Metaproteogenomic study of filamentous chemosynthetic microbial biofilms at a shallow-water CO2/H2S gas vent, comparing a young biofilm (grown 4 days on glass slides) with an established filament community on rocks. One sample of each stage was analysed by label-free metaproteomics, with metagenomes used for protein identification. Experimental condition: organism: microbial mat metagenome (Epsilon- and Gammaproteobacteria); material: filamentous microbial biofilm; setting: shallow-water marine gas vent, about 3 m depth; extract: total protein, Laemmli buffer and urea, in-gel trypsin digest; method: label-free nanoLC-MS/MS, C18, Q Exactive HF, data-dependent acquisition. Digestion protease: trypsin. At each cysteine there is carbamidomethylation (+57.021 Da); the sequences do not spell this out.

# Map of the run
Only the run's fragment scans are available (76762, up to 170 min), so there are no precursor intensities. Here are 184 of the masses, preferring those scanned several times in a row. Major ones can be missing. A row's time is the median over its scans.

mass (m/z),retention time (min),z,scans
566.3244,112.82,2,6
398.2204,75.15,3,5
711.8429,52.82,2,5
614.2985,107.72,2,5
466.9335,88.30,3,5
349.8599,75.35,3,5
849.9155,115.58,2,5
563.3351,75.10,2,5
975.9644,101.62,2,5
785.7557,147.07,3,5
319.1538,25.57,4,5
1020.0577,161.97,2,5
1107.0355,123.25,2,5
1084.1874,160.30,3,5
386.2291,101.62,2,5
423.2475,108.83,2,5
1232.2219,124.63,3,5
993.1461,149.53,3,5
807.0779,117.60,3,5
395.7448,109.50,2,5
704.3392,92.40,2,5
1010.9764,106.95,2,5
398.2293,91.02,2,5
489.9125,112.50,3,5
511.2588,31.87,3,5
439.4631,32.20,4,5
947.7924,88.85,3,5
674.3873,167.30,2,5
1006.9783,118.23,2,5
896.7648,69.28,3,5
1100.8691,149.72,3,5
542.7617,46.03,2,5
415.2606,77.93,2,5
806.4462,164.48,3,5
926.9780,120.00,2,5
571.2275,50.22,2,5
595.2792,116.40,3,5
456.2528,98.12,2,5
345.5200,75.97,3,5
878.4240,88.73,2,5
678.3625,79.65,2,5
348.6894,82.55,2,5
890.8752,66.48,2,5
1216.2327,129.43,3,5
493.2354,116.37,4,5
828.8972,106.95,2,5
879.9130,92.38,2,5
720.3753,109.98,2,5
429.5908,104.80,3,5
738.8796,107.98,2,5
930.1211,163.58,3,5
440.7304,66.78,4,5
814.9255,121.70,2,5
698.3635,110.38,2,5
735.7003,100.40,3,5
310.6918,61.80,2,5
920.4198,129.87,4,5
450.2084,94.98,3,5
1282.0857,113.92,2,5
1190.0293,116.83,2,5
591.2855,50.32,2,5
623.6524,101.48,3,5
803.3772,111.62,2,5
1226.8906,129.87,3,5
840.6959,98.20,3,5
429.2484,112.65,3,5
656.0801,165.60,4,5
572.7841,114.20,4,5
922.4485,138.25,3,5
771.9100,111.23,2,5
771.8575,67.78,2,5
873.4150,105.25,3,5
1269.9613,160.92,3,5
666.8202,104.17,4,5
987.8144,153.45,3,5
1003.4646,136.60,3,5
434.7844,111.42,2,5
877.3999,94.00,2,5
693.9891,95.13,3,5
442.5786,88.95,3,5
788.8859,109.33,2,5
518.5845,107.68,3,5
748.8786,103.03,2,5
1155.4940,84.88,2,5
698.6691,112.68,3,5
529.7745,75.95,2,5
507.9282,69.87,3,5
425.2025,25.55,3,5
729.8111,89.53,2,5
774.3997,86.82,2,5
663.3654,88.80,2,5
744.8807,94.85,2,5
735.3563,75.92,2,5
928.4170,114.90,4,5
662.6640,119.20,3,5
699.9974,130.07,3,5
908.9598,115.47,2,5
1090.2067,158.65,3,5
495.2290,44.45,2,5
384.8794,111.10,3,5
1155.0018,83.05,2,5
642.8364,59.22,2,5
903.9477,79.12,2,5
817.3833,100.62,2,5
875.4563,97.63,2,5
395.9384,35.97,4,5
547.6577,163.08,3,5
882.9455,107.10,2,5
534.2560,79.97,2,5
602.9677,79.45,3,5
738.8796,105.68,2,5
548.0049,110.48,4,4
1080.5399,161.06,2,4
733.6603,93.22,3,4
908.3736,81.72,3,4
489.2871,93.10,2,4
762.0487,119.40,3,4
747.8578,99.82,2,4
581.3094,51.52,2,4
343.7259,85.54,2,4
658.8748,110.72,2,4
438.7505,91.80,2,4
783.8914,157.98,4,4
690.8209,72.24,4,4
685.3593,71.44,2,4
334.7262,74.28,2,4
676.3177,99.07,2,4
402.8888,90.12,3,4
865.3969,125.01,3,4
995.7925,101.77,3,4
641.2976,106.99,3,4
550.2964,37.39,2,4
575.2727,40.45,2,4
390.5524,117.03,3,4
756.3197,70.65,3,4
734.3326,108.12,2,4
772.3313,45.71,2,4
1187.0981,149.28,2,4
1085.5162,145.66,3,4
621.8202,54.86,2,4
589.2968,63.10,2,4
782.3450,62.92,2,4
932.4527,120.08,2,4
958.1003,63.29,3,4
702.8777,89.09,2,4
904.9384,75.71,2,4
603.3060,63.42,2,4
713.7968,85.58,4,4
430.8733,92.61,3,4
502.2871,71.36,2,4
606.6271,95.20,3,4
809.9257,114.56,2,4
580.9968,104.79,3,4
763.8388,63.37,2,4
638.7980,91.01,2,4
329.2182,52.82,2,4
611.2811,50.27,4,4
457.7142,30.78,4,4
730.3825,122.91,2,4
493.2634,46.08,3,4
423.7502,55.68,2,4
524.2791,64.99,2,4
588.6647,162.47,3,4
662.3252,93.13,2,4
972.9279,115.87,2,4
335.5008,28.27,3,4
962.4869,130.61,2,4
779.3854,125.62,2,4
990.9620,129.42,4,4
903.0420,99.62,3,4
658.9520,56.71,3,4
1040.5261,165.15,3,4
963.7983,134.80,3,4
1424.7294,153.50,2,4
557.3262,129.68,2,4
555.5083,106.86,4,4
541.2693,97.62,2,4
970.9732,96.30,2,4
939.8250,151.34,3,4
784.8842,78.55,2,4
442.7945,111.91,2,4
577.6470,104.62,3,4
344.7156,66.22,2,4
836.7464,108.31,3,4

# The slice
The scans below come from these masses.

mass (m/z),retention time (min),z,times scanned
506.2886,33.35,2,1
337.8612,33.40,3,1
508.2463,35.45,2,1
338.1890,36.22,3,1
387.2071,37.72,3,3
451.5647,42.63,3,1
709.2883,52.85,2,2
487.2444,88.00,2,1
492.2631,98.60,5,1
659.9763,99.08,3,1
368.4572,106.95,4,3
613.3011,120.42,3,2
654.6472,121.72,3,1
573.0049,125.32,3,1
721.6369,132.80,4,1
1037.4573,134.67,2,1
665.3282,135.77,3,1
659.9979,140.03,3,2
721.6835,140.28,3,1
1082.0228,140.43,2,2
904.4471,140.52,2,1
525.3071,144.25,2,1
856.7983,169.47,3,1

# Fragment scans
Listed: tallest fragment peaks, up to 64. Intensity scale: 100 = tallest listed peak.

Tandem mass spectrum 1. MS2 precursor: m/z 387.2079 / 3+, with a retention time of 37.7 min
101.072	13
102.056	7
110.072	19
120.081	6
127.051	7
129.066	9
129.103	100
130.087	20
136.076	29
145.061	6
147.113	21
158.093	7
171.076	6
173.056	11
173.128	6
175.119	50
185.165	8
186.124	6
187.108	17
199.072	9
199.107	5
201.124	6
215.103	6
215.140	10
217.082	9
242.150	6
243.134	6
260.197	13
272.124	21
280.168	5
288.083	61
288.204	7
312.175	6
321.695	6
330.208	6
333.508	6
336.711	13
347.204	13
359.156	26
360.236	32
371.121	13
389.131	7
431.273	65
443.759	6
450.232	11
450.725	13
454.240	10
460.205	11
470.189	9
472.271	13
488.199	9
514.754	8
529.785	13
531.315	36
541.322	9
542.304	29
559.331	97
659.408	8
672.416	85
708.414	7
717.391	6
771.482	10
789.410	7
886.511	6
Ranked matches: {"TN(deam)GDVIQAGKR": "almost certain, 99%"}
Annotated peaks: immonium Q (101.072), int. AG (129.066), int. N(deam)G-CO (145.061), y1-NH3+ (158.093), int. N(deam)G (173.056), y1+ (175.119), int. GK (186.124), int. DV-CO (187.108), b2-H2O+ (199.072), int. DV (215.103), b2+ (217.082), int. IQ (242.150), int. GDV (272.124), y5++ (280.168), int. N(deam)GD (288.083), y6++ (336.711), y3+ (360.236), b4-H2O+ (371.121), b4+ (389.131), y4+ (431.273), y8++ (443.759), a5+ (460.205), b5-H2O+ (470.189), y9++ (472.271), b5+ (488.199), y10++ (529.785), y5-NH3+ (542.304), y5+ (559.331), y6+ (672.416), y7+ (771.482), y8+ (886.511)

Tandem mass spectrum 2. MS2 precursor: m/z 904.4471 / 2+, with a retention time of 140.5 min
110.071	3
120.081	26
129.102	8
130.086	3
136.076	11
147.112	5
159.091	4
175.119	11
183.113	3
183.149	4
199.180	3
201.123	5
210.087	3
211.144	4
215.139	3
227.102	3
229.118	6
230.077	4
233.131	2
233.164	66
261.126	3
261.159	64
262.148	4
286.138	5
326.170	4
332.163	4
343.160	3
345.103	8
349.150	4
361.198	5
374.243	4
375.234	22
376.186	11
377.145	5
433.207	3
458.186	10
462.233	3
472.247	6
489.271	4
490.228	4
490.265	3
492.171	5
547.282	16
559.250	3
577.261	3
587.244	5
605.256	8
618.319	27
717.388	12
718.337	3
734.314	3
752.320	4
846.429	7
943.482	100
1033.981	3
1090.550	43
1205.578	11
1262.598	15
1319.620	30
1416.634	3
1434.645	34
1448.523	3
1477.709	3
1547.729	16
Ranked matches: {"IFLDGGDFPEVAGDLSR": "almost certain, 99%"}
Annotated peaks: immonium F (120.081), y1+ (175.119), int. LS-H2O (183.113), int. LS (201.123), int. PE (227.102), int. LD (229.118), int. DGG (230.077), a2+ (233.164), b2+ (261.159), y2+ (262.148), int. LDG (286.138), int. PEV (326.170), int. LDGG (343.160), int. DGGD (345.103), b3+ (374.243), y3+ (375.234), int. FLD (376.186), int. GGDF (377.145), int. FLDG (433.207), y9++ (472.247), b4+ (489.271), y4+ (490.265), y5+ (547.282), y6+ (618.319), y7+ (717.388), b7+ (718.337), y8+ (846.429), y9+ (943.482), y10+ (1090.550), y11+ (1205.578), y12+ (1262.598), y13+ (1319.620), y14-H2O+ (1416.634), y14+ (1434.645), y15+ (1547.729)

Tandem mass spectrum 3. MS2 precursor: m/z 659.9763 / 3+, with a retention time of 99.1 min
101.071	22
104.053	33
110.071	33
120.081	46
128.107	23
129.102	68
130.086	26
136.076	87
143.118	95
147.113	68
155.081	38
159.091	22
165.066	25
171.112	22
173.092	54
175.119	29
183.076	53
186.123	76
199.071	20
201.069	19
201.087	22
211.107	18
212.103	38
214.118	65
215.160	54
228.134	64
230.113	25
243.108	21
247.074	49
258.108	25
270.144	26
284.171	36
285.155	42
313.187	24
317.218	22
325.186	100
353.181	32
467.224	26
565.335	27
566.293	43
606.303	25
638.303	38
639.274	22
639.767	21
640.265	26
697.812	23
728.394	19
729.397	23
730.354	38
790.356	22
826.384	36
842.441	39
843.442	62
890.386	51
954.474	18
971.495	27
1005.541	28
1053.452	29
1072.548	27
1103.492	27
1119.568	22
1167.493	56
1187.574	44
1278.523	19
Ranked matches: {"EAGINVVQNYCAM(ox)VEHK": "almost certain, 99%"}
Annotated peaks: immonium Q (101.071), immonium M (104.053), immonium H (110.071), y1-H2O+ (129.102), y1-NH3+ (130.086), immonium Y (136.076), y1+ (147.113), a2+ (173.092), b2-H2O+ (183.076), b2+ (201.087), a3+ (230.113), b3+ (258.108), y2+ (284.171), int. GIN (285.155), int. NVV (313.187), b4-H2O+ (353.181), b5-H2O+ (467.224), b6-H2O+ (566.293), y10-H2O++ (639.274), y10-NH3++ (639.767), y10-NH3++ M+1 (640.265), y11++ (697.812), y6+ (730.354), y7-CH4SO+ (826.384), y7+ (890.386), y8+ (1053.452), y9-CH4SO+ (1103.492), y9+ (1167.493), y10-NH3+ (1278.523)
Another precursor seems to contribute: MDTQNYTFGIK, charge 2, m/z 659.31; its peaks: b2+ (247.074), y3+ (317.218), y5+ (565.335), y6+ (728.394), y7+ (842.441)

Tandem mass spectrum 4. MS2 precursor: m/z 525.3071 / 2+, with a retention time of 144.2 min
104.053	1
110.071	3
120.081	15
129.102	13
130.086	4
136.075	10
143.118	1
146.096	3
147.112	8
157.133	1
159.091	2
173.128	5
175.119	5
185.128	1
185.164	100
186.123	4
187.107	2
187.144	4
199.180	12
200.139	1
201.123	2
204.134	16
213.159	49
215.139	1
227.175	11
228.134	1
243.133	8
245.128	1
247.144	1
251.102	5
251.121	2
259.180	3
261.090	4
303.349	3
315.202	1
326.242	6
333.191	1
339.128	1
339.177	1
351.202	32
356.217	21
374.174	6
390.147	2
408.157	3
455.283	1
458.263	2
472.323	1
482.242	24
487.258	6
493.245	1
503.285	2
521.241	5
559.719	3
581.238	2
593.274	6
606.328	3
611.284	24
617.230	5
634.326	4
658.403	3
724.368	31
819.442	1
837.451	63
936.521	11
Ranked matches: {"IVILEMFGK": "almost certain, 99%"}
Annotated peaks: immonium M (104.053), immonium F (120.081), y1-H2O+ (129.102), y1-NH3+ (130.086), y1+ (147.112), a2+ (185.164), y2-H2O+ (186.123), y2-NH3+ (187.107), int. IL-CO (199.180), y2+ (204.134), b2+ (213.159), int. LE-CO (215.139), int. IL (227.175), int. LE (243.133), int. EM (261.090), b3+ (326.242), y3-H2O+ (333.191), y3+ (351.202), int. ILE (356.217), int. LEM (374.174), int. EMF-H2O (390.147), int. EMF (408.157), int. VILE (455.283), y4+ (482.242), int. ILEM (487.258), int. LEMF (521.241), y5-H2O+ (593.274), y5+ (611.284), y6+ (724.368), y7-H2O+ (819.442), y7+ (837.451), y8+ (936.521)

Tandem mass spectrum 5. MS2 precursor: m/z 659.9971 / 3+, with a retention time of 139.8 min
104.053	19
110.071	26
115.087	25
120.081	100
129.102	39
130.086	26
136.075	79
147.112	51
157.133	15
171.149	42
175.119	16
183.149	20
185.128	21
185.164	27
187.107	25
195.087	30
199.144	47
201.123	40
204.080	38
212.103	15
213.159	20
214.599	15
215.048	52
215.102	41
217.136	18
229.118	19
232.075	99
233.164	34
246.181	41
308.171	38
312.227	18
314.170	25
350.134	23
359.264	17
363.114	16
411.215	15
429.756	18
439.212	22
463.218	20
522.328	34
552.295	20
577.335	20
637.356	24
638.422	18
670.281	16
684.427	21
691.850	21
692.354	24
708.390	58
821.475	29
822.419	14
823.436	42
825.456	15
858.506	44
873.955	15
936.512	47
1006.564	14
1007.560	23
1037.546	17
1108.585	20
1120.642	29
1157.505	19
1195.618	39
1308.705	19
Ranked matches: {"ACMIGHLSATDLADYLVK": "almost certain, 99%"}
Annotated peaks: immonium M (104.053), immonium H (110.071), y1-H2O+ (129.102), y1-NH3+ (130.086), immonium Y (136.075), y1+ (147.112), a2+ (204.080), b2+ (232.075), y2+ (246.181), int. IGH (308.171), int. ADY (350.134), y3+ (359.264), b3+ (363.114), int. MIGH (439.212), int. LADY (463.218), y4+ (522.328), y5+ (637.356), b6+ (670.281), y6+ (708.390), y7+ (821.475), y16++ (873.955), y9+ (1037.546), y10+ (1108.585), b11+ (1157.505), y11+ (1195.618), y12+ (1308.705)

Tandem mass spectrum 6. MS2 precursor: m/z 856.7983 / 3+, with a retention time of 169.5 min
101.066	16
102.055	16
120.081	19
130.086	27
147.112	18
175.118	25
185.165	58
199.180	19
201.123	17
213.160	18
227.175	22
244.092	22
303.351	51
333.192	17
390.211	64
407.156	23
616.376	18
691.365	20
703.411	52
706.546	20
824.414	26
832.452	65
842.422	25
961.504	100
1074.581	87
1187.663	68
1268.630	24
Ranked matches: {"IVQ(deam)GGLDASPISEILIEESLLGWK": "highly likely, 90%"}
Annotated peaks: immonium E (102.055), y1-NH3+ (130.086), y1+ (147.112), a2+ (185.165), int. IL-CO (199.180), int. IS (201.123), b2+ (213.160), int. IL (227.175), int. Q(deam)GG (244.092), y2+ (333.192), y3+ (390.211), y5+ (616.376), y6+ (703.411), b9-H2O+ (824.414), y7+ (832.452), b9+ (842.422), y8+ (961.504), y9+ (1074.581), y10+ (1187.663), b13+ (1268.630)

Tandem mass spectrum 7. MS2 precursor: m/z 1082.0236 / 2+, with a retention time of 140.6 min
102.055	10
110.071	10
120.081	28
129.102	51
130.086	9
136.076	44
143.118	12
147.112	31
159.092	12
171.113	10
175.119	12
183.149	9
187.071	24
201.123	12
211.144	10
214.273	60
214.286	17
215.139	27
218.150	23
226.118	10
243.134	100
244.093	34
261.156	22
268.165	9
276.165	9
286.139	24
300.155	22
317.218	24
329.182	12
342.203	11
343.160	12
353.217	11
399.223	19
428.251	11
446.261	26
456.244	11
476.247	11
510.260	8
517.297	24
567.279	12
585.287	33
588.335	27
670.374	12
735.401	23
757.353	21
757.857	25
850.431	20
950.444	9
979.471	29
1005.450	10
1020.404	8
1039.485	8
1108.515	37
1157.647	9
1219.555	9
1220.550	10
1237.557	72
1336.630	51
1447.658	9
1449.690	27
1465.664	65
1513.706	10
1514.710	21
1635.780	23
Ranked matches: {"LEVGEGIEVEEEDFAAEVAK": "almost certain, 99%"}
Annotated peaks: immonium E (102.055), immonium F (120.081), y1-H2O+ (129.102), y1-NH3+ (130.086), int. GI-CO (143.118), y1+ (147.112), int. GI (171.113), int. GE (187.071), y2-NH3+ (201.123), a2+ (215.139), y2+ (218.150), b2+ (243.134), int. GEG (244.093), int. EVG (286.139), int. EGI (300.155), y3+ (317.218), b3+ (342.203), int. VGEG (343.160), b4+ (399.223), y4-H2O+ (428.251), y4+ (446.261), b5-H2O+ (510.260), y5+ (517.297), b6-H2O+ (567.279), b6+ (585.287), y6+ (588.335), y7+ (735.401), y8+ (850.431), y9+ (979.471), y10+ (1108.515), y11-H2O+ (1219.555), y11-H2O+ M+1 (1220.550), y11+ (1237.557), y12+ (1336.630), y13-H2O+ (1447.658), y13+ (1465.664), y15+ (1635.780)

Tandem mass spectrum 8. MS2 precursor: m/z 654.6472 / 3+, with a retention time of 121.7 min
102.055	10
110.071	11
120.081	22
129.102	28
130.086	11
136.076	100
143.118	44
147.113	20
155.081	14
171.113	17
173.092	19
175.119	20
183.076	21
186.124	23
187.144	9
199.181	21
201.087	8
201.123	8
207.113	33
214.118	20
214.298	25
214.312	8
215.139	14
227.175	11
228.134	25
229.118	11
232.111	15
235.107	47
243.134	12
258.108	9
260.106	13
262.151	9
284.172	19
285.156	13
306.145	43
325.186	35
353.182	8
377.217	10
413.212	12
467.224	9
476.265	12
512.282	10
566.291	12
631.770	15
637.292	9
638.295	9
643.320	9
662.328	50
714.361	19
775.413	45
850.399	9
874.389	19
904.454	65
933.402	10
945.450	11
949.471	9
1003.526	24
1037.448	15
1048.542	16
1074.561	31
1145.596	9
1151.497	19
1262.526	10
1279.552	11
Relative to scan 3, the neutral mass is about 15.99 Da lighter. Shared peaks include scan 3's b2+, b3+, y1+ and y2+. Shifted by that mass: scan 3's y6+ to 714.361, y7+ to 874.389, y8+ to 1037.448, y9+ to 1151.497.
Ranked matches: {"EAGINVVQNYCAMVEHK": "almost certain, 99%"}
Annotated peaks: a1+ (102.055), immonium H (110.071), y1-H2O+ (129.102), y1-NH3+ (130.086), immonium Y (136.076), y1+ (147.113), a2+ (173.092), b2-H2O+ (183.076), b2+ (201.087), y3++ (207.113), b3+ (258.108), y2+ (284.172), int. GIN (285.156), b4-H2O+ (353.182), y3+ (413.212), b5-H2O+ (467.224), y4+ (512.282), b6-H2O+ (566.291), y10-NH3++ (631.770), y5+ (643.320), y6+ (714.361), y7+ (874.389), y8+ (1037.448), y9+ (1151.497), y10-NH3+ (1262.526), y10+ (1279.552)

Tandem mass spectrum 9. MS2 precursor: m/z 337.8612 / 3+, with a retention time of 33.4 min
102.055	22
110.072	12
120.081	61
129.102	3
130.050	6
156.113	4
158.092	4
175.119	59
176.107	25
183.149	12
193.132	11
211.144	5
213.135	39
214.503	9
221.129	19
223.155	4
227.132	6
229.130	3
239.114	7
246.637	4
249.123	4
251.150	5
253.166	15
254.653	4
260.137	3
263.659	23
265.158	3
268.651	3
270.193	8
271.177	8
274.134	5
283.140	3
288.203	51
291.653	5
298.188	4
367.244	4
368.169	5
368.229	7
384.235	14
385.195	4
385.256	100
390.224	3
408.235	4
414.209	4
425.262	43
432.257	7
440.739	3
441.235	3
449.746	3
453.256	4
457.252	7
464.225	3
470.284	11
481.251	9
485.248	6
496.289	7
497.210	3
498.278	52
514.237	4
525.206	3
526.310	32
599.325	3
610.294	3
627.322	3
Ranked matches: {"LRNNEPIR": "almost certain, 99%"}
Annotated peaks: immonium E (102.055), y1-NH3+ (158.092), y1+ (175.119), int. PI-CO (183.149), y3++ (193.132), int. PI (211.144), b2-NH3+ (253.166), b2+ (270.193), y2-NH3+ (271.177), y2+ (288.203), y3-H2O+ (367.244), y3-NH3+ (368.229), b3+ (384.235), int. RNN (385.195), y3+ (385.256), y7-H2O++ (440.739), y7-NH3++ (441.235), y7++ (449.746), a4+ (470.284), b4-NH3+ (481.251), y4-H2O+ (496.289), b4+ (498.278), int. RNNE (514.237), a5+ (599.325), b5-NH3+ (610.294), b5+ (627.322)

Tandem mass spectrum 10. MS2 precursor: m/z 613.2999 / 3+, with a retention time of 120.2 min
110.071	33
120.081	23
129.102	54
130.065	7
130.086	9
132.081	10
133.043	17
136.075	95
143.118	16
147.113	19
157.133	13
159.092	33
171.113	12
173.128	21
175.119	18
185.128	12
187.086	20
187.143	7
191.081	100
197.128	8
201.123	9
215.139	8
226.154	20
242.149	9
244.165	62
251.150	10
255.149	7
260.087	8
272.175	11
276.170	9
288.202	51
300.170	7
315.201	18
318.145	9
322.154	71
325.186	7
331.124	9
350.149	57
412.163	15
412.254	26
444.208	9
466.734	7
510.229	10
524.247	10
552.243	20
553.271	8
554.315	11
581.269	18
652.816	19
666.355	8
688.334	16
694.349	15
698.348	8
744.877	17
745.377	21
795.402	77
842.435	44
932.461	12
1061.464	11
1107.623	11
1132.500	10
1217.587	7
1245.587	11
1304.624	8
Ranked matches: none found

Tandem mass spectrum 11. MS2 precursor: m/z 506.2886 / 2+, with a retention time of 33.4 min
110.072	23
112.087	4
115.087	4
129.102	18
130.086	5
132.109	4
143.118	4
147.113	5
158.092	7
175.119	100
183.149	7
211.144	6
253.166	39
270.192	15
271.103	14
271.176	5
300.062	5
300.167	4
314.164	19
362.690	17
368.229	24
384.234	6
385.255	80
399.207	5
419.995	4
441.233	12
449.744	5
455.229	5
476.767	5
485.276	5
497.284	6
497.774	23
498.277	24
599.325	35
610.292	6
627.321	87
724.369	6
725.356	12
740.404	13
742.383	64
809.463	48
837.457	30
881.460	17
The same neutral mass as scan 9, at another charge and at about the same time. Shared peaks include that scan's b2+, b3+, b4+, b5+, y1+, y3+ and y7++.
Ranked matches: {"LRNNEPIR": "almost certain, 99%"}
Annotated peaks: immonium R-NH3 (112.087), y1-NH3+ (158.092), y1+ (175.119), int. PI-CO (183.149), int. PI (211.144), b2-NH3+ (253.166), b2+ (270.192), y2-NH3+ (271.176), b5++ (314.164), b6++ (362.690), y3-NH3+ (368.229), b3+ (384.234), y3+ (385.255), y7-NH3++ (441.233), y7++ (449.744), parent-H2O++ (497.284), parent-NH3++ (497.774), b4+ (498.277), a5+ (599.325), b5-NH3+ (610.292), b5+ (627.321), b6+ (724.369), y6-NH3+ (725.356), y6+ (742.383), a7+ (809.463), b7+ (837.457), y7-NH3+ (881.460)

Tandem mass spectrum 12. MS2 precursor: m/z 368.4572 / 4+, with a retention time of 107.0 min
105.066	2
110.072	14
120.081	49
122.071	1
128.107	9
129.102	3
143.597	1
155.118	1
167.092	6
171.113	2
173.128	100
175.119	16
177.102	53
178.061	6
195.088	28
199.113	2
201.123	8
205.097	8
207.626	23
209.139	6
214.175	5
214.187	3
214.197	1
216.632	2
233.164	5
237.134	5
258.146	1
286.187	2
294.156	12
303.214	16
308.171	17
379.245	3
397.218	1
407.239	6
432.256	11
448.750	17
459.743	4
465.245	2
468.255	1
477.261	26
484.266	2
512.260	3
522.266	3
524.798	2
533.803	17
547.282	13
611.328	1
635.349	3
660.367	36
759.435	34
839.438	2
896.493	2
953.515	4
Ranked matches: no confident match

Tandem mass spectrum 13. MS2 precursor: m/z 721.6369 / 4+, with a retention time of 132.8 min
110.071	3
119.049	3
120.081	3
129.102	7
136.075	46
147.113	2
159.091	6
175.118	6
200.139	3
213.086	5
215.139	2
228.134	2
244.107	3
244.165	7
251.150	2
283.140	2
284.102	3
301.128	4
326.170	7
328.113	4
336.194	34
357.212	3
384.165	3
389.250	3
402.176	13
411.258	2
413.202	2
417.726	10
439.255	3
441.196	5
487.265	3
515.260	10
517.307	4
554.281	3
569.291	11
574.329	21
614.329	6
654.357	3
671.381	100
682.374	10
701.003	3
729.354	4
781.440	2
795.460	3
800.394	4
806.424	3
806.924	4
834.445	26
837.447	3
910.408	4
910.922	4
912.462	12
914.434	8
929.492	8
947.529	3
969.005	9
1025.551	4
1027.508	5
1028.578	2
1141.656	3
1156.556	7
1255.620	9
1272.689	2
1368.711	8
Ranked matches: none found

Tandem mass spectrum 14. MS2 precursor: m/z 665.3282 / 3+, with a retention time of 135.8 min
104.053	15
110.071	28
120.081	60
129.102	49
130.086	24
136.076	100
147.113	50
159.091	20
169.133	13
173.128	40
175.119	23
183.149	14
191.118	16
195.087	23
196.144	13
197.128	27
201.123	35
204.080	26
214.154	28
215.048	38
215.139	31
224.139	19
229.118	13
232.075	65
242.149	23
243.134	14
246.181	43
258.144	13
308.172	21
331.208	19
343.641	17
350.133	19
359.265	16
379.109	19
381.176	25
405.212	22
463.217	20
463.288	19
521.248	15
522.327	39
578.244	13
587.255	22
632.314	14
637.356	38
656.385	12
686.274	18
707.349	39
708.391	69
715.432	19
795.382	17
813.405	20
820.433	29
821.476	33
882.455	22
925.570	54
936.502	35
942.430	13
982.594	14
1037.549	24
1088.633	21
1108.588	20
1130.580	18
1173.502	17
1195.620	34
Compared with scan 5, this peptide measures about 15.99 Da heavier. Shared peaks include that scan's y3+, y4+, y5+, y6+, y7+, y9+, y10+ and y11+. Shifted by that mass: scan 5's b3+ to 379.109, b6+ to 686.274, b11+ to 1173.502.
Ranked matches: {"ACM(ox)IGHLSATDLADYLVK": "almost certain, 99%"}
Annotated peaks: immonium M (104.053), immonium H (110.071), y1-H2O+ (129.102), y1-NH3+ (130.086), immonium Y (136.076), y1+ (147.113), int. LS-CO (173.128), int. GH (195.087), int. LS (201.123), a2+ (204.080), int. DL (229.118), b2+ (232.075), y2+ (246.181), int. IGH (308.172), b6++ (343.641), int. ADY (350.133), y3+ (359.265), b3+ (379.109), int. LADY (463.217), y4+ (522.327), b11-H2O++ (578.244), b11++ (587.255), y5+ (637.356), b6+ (686.274), y6+ (708.391), y7+ (821.476), y8+ (936.502), y9+ (1037.549), y10+ (1108.588), b11+ (1173.502), y11+ (1195.620)

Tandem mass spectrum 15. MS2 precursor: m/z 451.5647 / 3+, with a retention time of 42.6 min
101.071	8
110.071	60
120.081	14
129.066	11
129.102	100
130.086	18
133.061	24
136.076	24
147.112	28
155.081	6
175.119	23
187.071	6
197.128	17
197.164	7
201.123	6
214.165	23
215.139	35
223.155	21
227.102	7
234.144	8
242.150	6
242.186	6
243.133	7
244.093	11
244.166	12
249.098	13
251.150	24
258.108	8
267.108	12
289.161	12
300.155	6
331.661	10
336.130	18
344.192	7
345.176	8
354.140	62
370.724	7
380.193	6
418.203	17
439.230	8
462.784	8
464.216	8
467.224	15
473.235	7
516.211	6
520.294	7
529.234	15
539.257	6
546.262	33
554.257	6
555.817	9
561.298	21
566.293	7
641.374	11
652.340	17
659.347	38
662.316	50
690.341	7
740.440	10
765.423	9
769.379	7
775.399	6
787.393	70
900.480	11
Ranked matches: {"VSEHLPEAQQSK": "almost certain, 99%"}
Annotated peaks: immonium Q (101.071), immonium H (110.071), y1-H2O+ (129.102), y1-NH3+ (130.086), y1+ (147.112), y2+ (234.144), int. SEH-H2O (336.130), y3-H2O+ (344.192), y3-NH3+ (345.176), int. SEH (354.140), int. EHL (380.193), int. SEHL (467.224), y4-NH3+ (473.235), int. PEAQQ (554.257), y5+ (561.298), b5+ (566.293), y6+ (690.341), y7-H2O+ (769.379), y7+ (787.393), y8+ (900.480)

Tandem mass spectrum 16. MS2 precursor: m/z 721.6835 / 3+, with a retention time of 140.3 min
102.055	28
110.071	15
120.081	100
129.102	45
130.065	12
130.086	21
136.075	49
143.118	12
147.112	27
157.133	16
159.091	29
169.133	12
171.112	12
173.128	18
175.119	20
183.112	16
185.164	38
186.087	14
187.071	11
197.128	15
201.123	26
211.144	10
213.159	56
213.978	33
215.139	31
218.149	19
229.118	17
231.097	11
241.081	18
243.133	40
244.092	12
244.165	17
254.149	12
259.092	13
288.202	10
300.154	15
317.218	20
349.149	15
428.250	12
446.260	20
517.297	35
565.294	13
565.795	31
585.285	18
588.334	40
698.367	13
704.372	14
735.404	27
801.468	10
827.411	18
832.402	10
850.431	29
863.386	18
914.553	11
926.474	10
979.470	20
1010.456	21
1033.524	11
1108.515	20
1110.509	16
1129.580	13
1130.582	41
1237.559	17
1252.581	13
The same neutral mass as scan 7, at another charge and at about the same time. The peaks in common include scan 7's y4+, y5+, y6+, y7+, y8+, y9+, y10+ and y11+.
Ranked matches: {"LEVGEGIEVEEEDFAAEVAK": "almost certain, 99%"}
Annotated peaks: immonium E (102.055), immonium F (120.081), y1-H2O+ (129.102), y1-NH3+ (130.086), int. GI-CO (143.118), y1+ (147.112), int. GI (171.112), int. GE (187.071), y2-NH3+ (201.123), a2+ (215.139), y2+ (218.149), int. EV (229.118), int. EE-CO (231.097), int. EE-H2O (241.081), b2+ (243.133), int. GEG (244.092), int. EE (259.092), int. EGI (300.154), y3+ (317.218), y4-H2O+ (428.250), y4+ (446.260), y5+ (517.297), b6+ (585.285), y6+ (588.334), b7+ (698.367), y7+ (735.404), b8+ (827.411), y8+ (850.431), b9+ (926.474), y9+ (979.470), y10+ (1108.515), y11+ (1237.559)

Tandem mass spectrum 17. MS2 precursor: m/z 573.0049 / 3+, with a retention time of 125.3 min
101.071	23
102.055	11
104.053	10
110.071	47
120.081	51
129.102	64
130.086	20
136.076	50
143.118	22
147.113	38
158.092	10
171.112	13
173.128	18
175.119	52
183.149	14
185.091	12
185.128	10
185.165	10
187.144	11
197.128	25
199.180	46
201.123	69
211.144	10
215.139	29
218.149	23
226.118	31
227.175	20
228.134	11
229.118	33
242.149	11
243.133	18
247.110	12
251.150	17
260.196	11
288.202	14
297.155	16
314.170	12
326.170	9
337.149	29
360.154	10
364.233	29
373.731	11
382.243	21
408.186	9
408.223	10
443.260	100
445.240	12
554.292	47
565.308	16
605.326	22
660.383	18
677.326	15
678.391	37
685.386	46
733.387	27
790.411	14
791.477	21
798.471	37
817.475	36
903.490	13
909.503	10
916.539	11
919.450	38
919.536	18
Ranked matches: {"IIHISNLQIIEPQAK": "almost certain, 99%"}
Annotated peaks: immonium Q (101.071), immonium E (102.055), immonium H (110.071), y1-H2O+ (129.102), y1-NH3+ (130.086), y1+ (147.113), a2+ (199.180), y2-NH3+ (201.123), int. IE-CO (215.139), y2+ (218.149), int. PQ (226.118), b2+ (227.175), int. NL (228.134), int. LQ (242.149), int. IE (243.133), int. IH (251.150), int. PQA (297.155), b3+ (364.233), y4+ (443.260), y5-H2O+ (554.292), b6-H2O+ (660.383), b6+ (678.391), y6+ (685.386), b7+ (791.477), y7+ (798.471), y8-NH3+ (909.503), b8+ (919.536)

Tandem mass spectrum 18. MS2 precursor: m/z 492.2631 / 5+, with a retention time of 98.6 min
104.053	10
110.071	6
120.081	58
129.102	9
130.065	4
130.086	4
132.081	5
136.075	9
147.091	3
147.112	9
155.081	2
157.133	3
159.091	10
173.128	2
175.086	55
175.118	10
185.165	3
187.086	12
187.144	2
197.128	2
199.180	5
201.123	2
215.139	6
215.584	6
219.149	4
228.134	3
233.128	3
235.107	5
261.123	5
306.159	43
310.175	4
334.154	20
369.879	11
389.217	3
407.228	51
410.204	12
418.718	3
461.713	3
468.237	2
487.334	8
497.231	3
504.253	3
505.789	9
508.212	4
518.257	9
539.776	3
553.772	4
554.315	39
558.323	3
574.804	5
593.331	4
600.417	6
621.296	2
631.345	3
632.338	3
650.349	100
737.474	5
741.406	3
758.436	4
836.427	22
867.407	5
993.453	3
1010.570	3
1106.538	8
Ranked matches: {"ISQVAHACPAALMPGSEHLALKR": "highly likely, 90%"}
Annotated peaks: immonium M (104.053), immonium H (110.071), a2+ (173.128), y1+ (175.118), b2+ (201.123), y10+++ (369.879), y4+ (487.334), y9++ (505.789), int. PGSEH (508.212), b10++ (518.257), b11++ (553.772), y10++ (554.315), y5+ (600.417), int. PGSEHL (621.296), y6+ (737.474), b8+ (867.407), y9+ (1010.570), b11+ (1106.538)

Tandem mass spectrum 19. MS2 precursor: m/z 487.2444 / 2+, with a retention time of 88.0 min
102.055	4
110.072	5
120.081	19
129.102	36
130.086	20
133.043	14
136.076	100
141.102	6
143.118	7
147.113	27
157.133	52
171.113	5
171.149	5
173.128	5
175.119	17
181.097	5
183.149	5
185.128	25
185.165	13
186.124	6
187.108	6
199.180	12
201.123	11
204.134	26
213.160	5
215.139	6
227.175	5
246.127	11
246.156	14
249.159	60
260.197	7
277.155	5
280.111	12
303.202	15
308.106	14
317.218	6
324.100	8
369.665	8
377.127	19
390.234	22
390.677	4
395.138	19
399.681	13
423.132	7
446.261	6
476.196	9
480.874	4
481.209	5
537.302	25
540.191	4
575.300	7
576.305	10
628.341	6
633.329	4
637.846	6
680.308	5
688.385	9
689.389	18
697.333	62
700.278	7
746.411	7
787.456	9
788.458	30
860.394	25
Ranked matches: {"LYCFSVGK": "almost certain, 99%"}
Annotated peaks: immonium F (120.081), y1-H2O+ (129.102), y1-NH3+ (130.086), immonium C(cam) (133.043), immonium Y (136.076), y1+ (147.113), y2-H2O+ (186.124), y2-NH3+ (187.108), y2+ (204.134), a2+ (249.159), b2+ (277.155), int. CF-CO (280.111), y3+ (303.202), int. CF (308.106), int. YC (324.100), int. CFS-H2O (377.127), y4+ (390.234), int. CFS (395.138), y5+ (537.302), y6-NH3+ (680.308), y6+ (697.333), y7+ (860.394)

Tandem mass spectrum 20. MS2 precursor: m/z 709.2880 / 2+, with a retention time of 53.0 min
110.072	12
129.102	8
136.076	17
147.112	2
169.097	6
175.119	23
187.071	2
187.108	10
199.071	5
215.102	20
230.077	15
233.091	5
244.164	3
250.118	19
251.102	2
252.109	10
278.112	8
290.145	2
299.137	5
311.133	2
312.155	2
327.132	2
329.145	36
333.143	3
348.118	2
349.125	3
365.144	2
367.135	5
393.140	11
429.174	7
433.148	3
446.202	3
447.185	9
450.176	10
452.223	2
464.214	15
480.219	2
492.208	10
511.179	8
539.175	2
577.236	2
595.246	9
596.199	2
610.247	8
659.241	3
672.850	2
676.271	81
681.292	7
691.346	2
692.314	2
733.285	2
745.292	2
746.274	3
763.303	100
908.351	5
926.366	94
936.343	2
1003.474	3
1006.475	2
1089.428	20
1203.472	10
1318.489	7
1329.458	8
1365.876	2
Ranked matches: {"VDNYYSPECDR": "almost certain, 99%"}
Annotated peaks: immonium Y (136.076), y1+ (175.119), a2+ (187.108), b2+ (215.102), int. DN (230.077), int. YS-H2O (233.091), int. NY-CO (250.118), int. YS (251.102), int. NY (278.112), y2+ (290.145), int. YY-CO (299.137), b3-H2O+ (311.133), int. YY (327.132), b3+ (329.145), int. DNY (393.140), y3-NH3+ (433.148), y3+ (450.176), a4+ (464.214), b4+ (492.208), y5-NH3+ (659.241), y5+ (676.271), y6-H2O+ (745.292), y6-NH3+ (746.274), y6+ (763.303), y7-H2O+ (908.351), y7+ (926.366), y8+ (1089.428), y9+ (1203.472), y10+ (1318.489)

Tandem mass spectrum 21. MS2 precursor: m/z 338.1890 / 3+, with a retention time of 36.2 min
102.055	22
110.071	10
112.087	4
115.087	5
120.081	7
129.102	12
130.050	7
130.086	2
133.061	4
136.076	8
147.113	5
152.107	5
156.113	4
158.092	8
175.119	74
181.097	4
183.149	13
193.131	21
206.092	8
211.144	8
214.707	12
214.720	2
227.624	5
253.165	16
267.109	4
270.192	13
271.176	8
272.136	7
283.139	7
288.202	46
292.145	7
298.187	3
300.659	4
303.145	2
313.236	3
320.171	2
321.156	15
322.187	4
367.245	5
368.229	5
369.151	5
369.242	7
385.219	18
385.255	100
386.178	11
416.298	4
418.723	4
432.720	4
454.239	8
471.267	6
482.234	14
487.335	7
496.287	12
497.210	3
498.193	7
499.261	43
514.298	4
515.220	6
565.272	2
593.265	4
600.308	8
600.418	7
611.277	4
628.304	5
Relative to scan 11, this peptide measures about 0.98 Da heavier. The peaks in common include that scan's b2+, y1+ and y3+. Moved by the same mass: scan 11's b3+ to 385.219, b4+ to 499.261, b5+ to 628.304.
Ranked matches: {"LRN(deam)NEPIR": "highly likely, 85%", "LRNN(deam)EPIR": "less likely, 15%"}
The site of the modification is ambiguous.
Annotated peaks (top candidate): immonium E (102.055), immonium R-NH3 (112.087), y1-NH3+ (158.092), y1+ (175.119), int. PI-CO (183.149), y3++ (193.131), int. PI (211.144), b2-NH3+ (253.165), b2+ (270.192), y2-NH3+ (271.176), int. RN(deam) (272.136), y2+ (288.202), y3-H2O+ (367.245), y3-NH3+ (368.229), b3+ (385.219), y3+ (385.255), int. RN(deam)N (386.178), a4+ (471.267), b4-NH3+ (482.234), y4-H2O+ (496.287), b4+ (499.261), y4+ (514.298), int. RN(deam)NE (515.220), a5+ (600.308), b5-NH3+ (611.277), b5+ (628.304)

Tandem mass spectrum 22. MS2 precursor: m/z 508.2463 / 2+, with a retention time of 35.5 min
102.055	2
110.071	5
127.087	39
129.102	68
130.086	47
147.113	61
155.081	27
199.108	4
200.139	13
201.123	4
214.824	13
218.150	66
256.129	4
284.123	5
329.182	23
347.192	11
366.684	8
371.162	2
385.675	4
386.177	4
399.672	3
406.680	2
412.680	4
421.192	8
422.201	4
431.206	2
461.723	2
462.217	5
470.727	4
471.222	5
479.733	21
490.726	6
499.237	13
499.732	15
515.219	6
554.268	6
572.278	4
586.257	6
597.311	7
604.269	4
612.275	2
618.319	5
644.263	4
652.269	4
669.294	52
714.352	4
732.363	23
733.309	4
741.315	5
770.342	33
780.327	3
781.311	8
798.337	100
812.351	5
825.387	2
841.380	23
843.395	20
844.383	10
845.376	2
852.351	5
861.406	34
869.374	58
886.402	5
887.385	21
Ranked matches: {"GPENRDEAK": "almost certain, 99%"}
Annotated peaks: immonium E (102.055), a2+ (127.087), y1-H2O+ (129.102), y1-NH3+ (130.086), y1+ (147.113), b2+ (155.081), y2-H2O+ (200.139), y2-NH3+ (201.123), y2+ (218.150), a3+ (256.129), b3+ (284.123), y3-H2O+ (329.182), y3+ (347.192), y6++ (366.684), int. NRD (386.177), b7++ (399.672), y7-H2O++ (422.201), y7++ (431.206), y4+ (462.217), y8-H2O++ (470.727), y8-NH3++ (471.222), y8++ (479.733), parent-H2O++ (499.237), parent-NH3++ (499.732), int. ENRD (515.219), b5+ (554.268), int. PENRD (612.275), y5+ (618.319), b6-NH3+ (652.269), b6+ (669.294), y6-H2O+ (714.352), y6+ (732.363), int. PENRDE (741.315), a7+ (770.342), b7-H2O+ (780.327), b7-NH3+ (781.311), b7+ (798.337), a8+ (841.380), y7-H2O+ (843.395), y7-NH3+ (844.383), b8-NH3+ (852.351), y7+ (861.406), b8+ (869.374)

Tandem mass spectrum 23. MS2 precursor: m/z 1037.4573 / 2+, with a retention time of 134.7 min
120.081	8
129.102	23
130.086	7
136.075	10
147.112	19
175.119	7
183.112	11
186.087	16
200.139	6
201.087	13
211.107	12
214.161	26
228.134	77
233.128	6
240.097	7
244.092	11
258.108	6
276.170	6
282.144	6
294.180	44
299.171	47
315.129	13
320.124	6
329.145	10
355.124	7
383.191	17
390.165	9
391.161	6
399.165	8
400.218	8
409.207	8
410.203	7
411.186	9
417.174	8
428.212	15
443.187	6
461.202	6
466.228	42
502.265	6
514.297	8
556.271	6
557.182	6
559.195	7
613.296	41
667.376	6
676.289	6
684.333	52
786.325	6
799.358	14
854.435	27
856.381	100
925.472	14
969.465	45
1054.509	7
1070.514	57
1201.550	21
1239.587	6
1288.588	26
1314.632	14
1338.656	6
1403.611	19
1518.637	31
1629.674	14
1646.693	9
Ranked matches: {"LNAEQDDSMTLGDAFGDFK": "almost certain, 99%"}
Annotated peaks: immonium F (120.081), y1-H2O+ (129.102), y1-NH3+ (130.086), y1+ (147.112), int. NA (186.087), a2+ (200.139), int. AE (201.087), b2-NH3+ (211.107), b2+ (228.134), int. EQ-H2O (240.097), int. QD (244.092), int. EQ (258.108), y2-H2O+ (276.170), b3-NH3+ (282.144), y2+ (294.180), b3+ (299.171), int. NAE (315.129), int. SMT (320.124), int. AEQ (329.145), int. GDAF (391.161), a4+ (400.218), y3+ (409.207), b4-H2O+ (410.203), b4-NH3+ (411.186), b4+ (428.212), int. NAEQ (443.187), y4+ (466.228), b5+ (556.271), y5+ (613.296), y6+ (684.333), b7+ (786.325), y7+ (799.358), y8+ (856.381), y9+ (969.465), y10+ (1070.514), y11+ (1201.550), y12+ (1288.588), y13+ (1403.611), y14+ (1518.637), y15-NH3+ (1629.674), y15+ (1646.693)

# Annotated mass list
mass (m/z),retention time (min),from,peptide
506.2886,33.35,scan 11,LRNNEPIR
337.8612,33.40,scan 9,LRNNEPIR
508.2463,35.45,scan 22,GPENRDEAK
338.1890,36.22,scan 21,LRN(deam)NEPIR (site uncertain)
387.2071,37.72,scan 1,TN(deam)GDVIQAGKR
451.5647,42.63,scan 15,VSEHLPEAQQSK
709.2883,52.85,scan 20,VDNYYSPECDR
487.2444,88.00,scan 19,LYCFSVGK
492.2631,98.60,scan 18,ISQVAHACPAALMPGSEHLALKR
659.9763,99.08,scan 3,EAGINVVQNYCAM(ox)VEHK
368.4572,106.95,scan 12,unknown
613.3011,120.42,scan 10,unknown
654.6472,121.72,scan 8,EAGINVVQNYCAMVEHK
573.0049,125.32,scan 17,IIHISNLQIIEPQAK
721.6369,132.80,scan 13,unknown
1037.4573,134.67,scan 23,LNAEQDDSMTLGDAFGDFK
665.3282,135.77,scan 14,ACM(ox)IGHLSATDLADYLVK
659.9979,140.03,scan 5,ACMIGHLSATDLADYLVK
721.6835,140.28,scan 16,LEVGEGIEVEEEDFAAEVAK
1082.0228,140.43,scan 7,LEVGEGIEVEEEDFAAEVAK
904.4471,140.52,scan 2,IFLDGGDFPEVAGDLSR
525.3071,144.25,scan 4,IVILEMFGK
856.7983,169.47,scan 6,IVQ(deam)GGLDASPISEILIEESLLGWK